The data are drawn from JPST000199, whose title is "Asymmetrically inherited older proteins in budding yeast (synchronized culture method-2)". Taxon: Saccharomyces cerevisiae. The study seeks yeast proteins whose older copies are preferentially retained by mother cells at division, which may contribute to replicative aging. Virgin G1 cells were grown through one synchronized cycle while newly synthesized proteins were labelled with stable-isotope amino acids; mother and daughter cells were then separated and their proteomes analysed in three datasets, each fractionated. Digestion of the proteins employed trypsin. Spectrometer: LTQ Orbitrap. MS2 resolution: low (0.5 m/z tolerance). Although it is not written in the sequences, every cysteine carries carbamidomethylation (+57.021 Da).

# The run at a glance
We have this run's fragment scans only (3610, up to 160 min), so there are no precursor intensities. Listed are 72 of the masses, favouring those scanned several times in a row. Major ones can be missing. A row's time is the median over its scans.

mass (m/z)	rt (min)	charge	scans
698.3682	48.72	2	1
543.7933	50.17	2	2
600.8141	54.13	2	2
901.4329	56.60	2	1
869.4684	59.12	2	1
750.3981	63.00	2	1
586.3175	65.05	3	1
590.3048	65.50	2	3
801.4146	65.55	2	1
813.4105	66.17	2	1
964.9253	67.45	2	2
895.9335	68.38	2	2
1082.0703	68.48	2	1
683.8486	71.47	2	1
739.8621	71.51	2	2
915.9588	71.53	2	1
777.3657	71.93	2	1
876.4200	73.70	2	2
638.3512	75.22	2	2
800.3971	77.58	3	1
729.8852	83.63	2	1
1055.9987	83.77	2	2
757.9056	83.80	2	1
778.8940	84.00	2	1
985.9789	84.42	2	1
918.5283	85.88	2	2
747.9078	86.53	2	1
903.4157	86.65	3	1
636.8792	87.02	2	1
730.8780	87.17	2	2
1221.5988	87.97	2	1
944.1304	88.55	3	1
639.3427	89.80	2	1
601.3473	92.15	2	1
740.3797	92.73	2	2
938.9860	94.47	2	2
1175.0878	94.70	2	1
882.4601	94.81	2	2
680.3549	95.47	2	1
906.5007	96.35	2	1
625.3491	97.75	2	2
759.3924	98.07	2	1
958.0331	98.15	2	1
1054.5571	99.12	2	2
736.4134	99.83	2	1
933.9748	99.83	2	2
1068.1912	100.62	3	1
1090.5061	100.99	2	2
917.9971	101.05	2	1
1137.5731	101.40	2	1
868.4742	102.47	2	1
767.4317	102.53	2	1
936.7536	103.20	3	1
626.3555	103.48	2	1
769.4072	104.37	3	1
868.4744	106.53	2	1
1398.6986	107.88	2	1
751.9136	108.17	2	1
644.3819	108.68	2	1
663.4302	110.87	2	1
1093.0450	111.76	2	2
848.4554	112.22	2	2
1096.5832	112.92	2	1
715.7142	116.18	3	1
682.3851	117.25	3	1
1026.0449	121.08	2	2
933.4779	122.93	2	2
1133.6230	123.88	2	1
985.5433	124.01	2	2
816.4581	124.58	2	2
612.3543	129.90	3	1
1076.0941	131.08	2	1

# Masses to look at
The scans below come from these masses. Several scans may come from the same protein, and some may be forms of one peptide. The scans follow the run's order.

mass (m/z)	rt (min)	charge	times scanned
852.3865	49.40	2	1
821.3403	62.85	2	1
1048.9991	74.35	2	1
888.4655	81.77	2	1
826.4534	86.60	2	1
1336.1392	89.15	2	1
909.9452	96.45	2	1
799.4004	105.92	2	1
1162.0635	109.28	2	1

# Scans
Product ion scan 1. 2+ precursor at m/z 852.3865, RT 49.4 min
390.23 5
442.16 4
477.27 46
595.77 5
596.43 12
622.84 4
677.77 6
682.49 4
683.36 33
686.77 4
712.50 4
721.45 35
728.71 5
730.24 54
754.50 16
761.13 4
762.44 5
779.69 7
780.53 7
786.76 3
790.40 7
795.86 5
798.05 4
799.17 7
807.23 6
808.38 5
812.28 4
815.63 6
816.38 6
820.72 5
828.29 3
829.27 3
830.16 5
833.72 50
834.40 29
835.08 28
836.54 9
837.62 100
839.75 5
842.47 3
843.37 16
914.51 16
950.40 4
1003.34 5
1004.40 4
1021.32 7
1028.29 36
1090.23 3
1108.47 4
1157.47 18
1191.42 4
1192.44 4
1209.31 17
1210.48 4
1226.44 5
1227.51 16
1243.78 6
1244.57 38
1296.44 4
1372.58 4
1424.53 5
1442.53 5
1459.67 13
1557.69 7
Candidate peptides:
  IMSQSENCASLSQDK[+6.0201], 99%
Assigned peaks:
596.43	y5
683.36	y6
754.50	y7
914.51	y8
1028.29	y9
1157.47	y10
1244.57	y11
622.84	y11²⁺
1372.58	y12
1459.67	y13
730.24	y13²⁺
795.86	y14²⁺
790.40	b7
950.40	b8
1021.32	b9
1108.47	b10
1226.44	y11-H2O
1227.51	y11-NH3
721.45	y13-H2O²⁺
442.16	b4-H2O
1003.34	b9-H2O
762.44	a7
843.37	precursor-H2O²⁺

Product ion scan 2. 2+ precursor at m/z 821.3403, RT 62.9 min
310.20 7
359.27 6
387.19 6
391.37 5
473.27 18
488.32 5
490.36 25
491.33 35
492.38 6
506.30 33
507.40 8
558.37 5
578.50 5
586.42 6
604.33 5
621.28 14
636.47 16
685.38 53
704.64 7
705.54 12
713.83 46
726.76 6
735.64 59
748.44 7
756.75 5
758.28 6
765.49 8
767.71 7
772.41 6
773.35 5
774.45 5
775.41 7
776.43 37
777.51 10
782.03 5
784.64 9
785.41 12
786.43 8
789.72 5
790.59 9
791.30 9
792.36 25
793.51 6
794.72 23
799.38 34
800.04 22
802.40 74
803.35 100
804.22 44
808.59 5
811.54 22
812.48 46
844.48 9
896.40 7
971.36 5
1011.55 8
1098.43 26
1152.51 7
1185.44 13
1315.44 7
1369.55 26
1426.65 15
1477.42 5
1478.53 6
Candidate peptides:
  TNGPSSSDMEYYYK, 99%
Assigned peaks:
310.20	y2
473.27	y3
765.49	y5
896.40	y6
1011.55	y7
506.30	y7²⁺
1098.43	y8
1185.44	y9
1369.55	y11
685.38	y11²⁺
1426.65	y12
713.83	y12²⁺
1152.51	b11-NH3
1315.44	b12-NH3
1477.42	b13-H2O
1478.53	b13-NH3
636.47	y4 or y10²⁺
812.48	precursor-H2O²⁺

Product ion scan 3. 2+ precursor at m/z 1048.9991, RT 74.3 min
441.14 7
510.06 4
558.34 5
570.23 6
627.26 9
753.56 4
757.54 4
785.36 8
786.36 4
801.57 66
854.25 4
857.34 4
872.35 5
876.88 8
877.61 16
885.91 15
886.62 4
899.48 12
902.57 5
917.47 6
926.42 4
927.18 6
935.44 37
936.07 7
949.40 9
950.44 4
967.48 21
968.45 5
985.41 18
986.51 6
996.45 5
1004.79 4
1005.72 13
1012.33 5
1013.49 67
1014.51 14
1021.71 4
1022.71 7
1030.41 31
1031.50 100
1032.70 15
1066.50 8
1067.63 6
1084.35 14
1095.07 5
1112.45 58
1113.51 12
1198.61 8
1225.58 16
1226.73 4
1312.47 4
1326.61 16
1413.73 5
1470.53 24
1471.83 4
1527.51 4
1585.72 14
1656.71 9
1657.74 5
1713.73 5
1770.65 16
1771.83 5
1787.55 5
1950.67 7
Candidate peptides:
  NIVGGADGSTIVNNSQEMYK, 99%
Assigned peaks:
570.23	y4
785.36	y6
899.48	y7
1013.49	y8
1112.45	y9
1225.58	y10
1326.61	y11
1413.73	y12
1470.53	y13
1585.72	y14
1713.73	y16
857.34	y16²⁺
1770.65	y17
885.91	y17²⁺
935.44	y18²⁺
627.26	b7
872.35	b10
985.41	b11
1198.61	b13
1312.47	b14
996.45	y8-NH3
876.88	y17-H2O²⁺
926.42	y18-H2O²⁺
854.25	b10-H2O
967.48	b11-H2O
1066.50	b12-H2O
1656.71	y15 or b17
786.36	y6+i
986.51	b11+i
1014.51	y8+i
1113.51	y9+i
1226.73	y10+i
1771.83	y17+i

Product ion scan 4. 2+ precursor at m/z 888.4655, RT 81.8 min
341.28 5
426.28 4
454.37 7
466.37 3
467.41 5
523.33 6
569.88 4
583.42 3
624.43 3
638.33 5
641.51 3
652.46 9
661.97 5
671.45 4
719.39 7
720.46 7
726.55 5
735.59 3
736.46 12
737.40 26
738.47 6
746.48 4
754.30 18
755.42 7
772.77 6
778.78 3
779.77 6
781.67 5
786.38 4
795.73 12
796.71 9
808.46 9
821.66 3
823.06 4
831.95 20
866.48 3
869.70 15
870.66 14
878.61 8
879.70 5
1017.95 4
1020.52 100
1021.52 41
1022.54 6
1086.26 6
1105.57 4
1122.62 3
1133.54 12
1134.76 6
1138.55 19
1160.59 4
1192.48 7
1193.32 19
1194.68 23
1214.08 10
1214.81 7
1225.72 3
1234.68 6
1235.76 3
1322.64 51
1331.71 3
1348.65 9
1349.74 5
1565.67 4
Candidate peptides:
  IPNEPSPGYNIEQLAK[+6.0201], 99%
Assigned peaks:
1138.55	y10
569.88	y10²⁺
1225.72	y11
1322.64	y12
661.97	y12²⁺
726.55	y13²⁺
1565.67	y14
831.95	y15²⁺
454.37	b4
638.33	b6
426.28	a4
523.33	a5

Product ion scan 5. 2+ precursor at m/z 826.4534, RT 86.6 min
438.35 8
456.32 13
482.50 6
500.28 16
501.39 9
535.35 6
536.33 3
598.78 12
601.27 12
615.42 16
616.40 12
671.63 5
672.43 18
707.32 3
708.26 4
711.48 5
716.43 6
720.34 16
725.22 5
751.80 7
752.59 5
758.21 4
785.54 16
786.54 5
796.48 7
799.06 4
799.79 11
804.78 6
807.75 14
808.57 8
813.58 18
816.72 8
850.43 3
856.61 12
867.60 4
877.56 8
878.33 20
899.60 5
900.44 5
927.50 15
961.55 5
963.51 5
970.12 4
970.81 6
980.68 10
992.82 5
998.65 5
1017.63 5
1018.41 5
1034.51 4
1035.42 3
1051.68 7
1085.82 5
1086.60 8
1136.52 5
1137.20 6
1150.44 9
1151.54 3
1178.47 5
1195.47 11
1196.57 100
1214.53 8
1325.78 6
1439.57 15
Candidate peptides:
  IVNEPTAAAIAYGLDK[+6.0201], 99%
Assigned peaks:
438.35	y4
601.27	y5
672.43	y6
785.54	y7
856.61	y8
927.50	y9
998.65	y10
500.28	y10²⁺
1196.57	y12
598.78	y12²⁺
1325.78	y13
1439.57	y14
720.34	y14²⁺
456.32	b4
796.48	b8
867.60	b9
980.68	b10
1051.68	b11
1214.53	b12
535.35	b5-H2O
707.32	b7-H2O
850.43	b9-NH3
963.51	b10-NH3
1034.51	b11-NH3
786.54	y7+i
1035.42	b11-NH3+i

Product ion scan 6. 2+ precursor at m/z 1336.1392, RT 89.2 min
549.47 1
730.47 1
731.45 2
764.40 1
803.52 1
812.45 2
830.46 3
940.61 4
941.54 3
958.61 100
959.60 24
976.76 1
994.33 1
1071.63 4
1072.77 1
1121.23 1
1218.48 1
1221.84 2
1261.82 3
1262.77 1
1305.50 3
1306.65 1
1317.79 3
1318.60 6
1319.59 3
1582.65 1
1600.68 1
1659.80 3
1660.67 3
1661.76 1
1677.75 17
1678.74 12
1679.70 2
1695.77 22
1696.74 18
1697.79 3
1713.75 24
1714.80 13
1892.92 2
Candidate peptides:
  TQSISFDNTPSSTSFIPPTNSVSEK, 90%
Assigned peaks:
764.40	y7
958.61	y9
1071.63	y10
1305.50	y12
1677.75	y16
1600.68	b15
1713.75	b16
940.61	y9-H2O
1659.80	y16-H2O
830.46	y16-H2O²⁺
1582.65	b15-H2O
1695.77	b16-H2O
959.60	y9+i
1072.77	y10+i
1306.65	y12+i
1660.67	y16-H2O+i
1678.74	y16+i
1714.80	b16+i

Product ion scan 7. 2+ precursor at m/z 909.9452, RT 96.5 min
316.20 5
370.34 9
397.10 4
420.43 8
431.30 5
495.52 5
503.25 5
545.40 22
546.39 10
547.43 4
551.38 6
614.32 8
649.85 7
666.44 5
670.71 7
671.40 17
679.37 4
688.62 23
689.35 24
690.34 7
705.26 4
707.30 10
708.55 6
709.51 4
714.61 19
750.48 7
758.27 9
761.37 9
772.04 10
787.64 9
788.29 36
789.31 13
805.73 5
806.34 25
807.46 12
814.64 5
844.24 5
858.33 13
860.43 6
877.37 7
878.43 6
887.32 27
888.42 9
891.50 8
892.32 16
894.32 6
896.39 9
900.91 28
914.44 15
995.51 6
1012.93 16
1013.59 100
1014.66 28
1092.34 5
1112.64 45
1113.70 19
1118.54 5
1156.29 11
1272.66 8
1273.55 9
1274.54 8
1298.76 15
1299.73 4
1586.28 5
Candidate peptides:
  EFDEWVVPEHMLGPK[+6.0201], 99%
Assigned peaks:
420.43	y4
551.38	y5
914.44	y8
1013.59	y9
1112.64	y10
1298.76	y11
649.85	y11²⁺
714.61	y12²⁺
772.04	y13²⁺
707.30	b5
806.34	b6
671.40	y6-NH3
995.51	y9-H2O
503.25	b4-H2O
689.35	b5-H2O
788.29	b6-H2O
887.32	b7-H2O
679.37	a5
877.37	a7
900.91	precursor-H2O²⁺
690.34	b5-H2O+i
789.31	b6-H2O+i
807.46	b6+i
888.42	b7-H2O+i
1014.66	y9+i
1113.70	y10+i
1299.73	y11+i

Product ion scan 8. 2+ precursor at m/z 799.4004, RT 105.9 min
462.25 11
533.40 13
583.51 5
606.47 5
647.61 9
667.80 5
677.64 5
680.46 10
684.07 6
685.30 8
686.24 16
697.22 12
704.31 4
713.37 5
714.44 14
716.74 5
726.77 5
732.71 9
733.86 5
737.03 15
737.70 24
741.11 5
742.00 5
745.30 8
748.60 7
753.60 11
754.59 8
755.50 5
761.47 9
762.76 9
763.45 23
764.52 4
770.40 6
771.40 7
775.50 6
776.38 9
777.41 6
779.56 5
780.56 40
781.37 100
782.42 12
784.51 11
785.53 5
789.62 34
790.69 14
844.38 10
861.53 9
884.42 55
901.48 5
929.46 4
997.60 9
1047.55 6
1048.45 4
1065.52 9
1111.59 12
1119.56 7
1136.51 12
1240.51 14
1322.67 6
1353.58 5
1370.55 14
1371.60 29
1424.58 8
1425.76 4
Candidate peptides:
  IIMENIFGFAGEEK, 99%
Assigned peaks:
462.25	y4
533.40	y5
680.46	y6
884.42	y8
997.60	y9
1111.59	y10
1240.51	y11
1371.60	y12
714.44	b6
861.53	b7
1065.52	b9
1136.51	b10
1322.67	b12
1353.58	y12-H2O
583.51	b5-H2O
697.22	b6-NH3
844.38	b7-NH3
901.48	b8-NH3
1047.55	b9-H2O
1119.56	b10-NH3
686.24	y12²⁺ or a6

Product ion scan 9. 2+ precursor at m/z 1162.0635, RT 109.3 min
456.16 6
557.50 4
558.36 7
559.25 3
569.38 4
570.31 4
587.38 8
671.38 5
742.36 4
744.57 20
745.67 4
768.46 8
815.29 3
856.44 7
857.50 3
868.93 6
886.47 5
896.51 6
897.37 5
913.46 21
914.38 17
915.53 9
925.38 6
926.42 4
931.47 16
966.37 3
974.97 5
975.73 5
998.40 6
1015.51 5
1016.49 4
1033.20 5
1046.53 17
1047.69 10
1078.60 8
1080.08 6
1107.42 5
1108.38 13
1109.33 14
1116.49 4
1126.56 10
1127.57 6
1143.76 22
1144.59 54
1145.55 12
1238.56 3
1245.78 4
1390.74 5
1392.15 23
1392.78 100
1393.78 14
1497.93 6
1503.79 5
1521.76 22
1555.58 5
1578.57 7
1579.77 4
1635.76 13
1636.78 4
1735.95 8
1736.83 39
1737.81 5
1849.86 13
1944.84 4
Candidate peptides:
  ENMVITNEPGCYFNQFLIK[+6.0201], 99%
Assigned peaks:
768.46	y6
915.53	y7
1078.60	y8
1238.56	y9
1392.78	y11
1521.76	y12
1635.76	y13
1736.83	y14
868.93	y14²⁺
1849.86	y15
925.38	y15²⁺
974.97	y16²⁺
587.38	b5
931.47	b8
1555.58	b13
1944.84	b16
1503.79	y12-H2O
456.16	b4-H2O
569.38	b5-H2O
570.31	b5-NH3
671.38	b6-NH3
913.46	b8-H2O
1393.78	y11+i
1636.78	y13+i
1737.81	y14+i

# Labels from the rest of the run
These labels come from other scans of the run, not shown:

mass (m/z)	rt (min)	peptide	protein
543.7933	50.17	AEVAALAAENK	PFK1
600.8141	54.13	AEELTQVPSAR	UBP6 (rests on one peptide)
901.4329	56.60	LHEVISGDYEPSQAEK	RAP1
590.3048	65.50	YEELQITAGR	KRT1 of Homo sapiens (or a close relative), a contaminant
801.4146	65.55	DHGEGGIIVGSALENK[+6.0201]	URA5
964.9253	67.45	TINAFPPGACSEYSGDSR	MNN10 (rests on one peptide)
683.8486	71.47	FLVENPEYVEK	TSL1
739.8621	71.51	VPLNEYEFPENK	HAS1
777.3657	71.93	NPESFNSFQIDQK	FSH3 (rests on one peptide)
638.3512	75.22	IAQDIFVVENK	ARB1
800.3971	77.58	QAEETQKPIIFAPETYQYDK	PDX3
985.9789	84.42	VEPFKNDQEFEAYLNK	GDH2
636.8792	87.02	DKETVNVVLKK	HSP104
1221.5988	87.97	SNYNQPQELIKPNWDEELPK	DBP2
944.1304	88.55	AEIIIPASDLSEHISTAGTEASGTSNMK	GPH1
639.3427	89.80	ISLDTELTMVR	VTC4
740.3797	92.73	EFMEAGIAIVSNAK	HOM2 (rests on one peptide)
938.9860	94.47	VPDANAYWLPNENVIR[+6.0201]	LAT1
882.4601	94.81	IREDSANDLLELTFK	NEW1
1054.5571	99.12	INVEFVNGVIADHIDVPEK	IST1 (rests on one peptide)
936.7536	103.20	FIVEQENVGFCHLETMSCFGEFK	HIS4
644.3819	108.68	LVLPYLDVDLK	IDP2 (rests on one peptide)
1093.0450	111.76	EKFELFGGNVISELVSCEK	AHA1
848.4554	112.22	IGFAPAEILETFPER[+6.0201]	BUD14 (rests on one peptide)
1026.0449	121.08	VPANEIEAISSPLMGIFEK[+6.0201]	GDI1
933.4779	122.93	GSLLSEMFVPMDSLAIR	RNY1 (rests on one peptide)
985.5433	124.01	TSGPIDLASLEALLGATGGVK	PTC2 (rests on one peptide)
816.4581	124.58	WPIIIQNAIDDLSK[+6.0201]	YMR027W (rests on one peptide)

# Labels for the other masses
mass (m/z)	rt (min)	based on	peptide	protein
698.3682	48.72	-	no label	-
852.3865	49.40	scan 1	IMSQSENCASLSQDK[+6.0201]	UTP20
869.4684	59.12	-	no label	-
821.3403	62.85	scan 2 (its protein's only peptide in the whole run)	TNGPSSSDMEYYYK	PRI1 (rests on one peptide)
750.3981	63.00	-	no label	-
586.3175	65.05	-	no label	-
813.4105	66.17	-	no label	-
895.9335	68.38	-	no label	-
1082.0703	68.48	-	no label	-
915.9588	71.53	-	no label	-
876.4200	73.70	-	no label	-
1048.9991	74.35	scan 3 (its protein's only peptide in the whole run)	NIVGGADGSTIVNNSQEMYK	DMA2 (rests on one peptide)
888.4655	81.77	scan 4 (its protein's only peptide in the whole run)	IPNEPSPGYNIEQLAK[+6.0201]	KAE1 (rests on one peptide)
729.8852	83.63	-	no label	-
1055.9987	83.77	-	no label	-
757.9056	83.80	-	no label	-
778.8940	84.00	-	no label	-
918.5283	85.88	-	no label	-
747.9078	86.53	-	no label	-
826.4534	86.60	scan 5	IVNEPTAAAIAYGLDK[+6.0201]	KAR2
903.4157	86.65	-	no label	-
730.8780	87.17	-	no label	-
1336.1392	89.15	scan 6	TQSISFDNTPSSTSFIPPTNSVSEK	PUF4
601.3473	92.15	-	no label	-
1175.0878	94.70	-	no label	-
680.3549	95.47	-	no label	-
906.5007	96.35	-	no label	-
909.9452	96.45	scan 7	EFDEWVVPEHMLGPK[+6.0201]	FUM1
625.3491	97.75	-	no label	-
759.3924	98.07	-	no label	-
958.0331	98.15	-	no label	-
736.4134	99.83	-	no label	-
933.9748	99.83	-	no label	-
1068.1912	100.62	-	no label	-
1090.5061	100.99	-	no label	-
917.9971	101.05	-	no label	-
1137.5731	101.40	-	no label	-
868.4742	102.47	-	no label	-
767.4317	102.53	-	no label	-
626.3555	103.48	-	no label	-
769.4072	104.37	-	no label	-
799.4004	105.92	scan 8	IIMENIFGFAGEEK	UTP20
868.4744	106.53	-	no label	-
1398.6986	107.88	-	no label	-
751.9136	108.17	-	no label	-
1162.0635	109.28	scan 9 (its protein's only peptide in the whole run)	ENMVITNEPGCYFNQFLIK[+6.0201]	YFR006W (rests on one peptide)
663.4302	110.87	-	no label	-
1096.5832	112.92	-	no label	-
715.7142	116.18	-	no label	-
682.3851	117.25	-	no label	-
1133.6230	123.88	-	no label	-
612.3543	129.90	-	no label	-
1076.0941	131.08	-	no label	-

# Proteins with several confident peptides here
- Scans 1 and 8: 2 peptides of U3 small nucleolar RNA-associated protein 20 (UTP20, P35194). These scans cover residues 343-357 and 1720-1733 of its 2493 residues.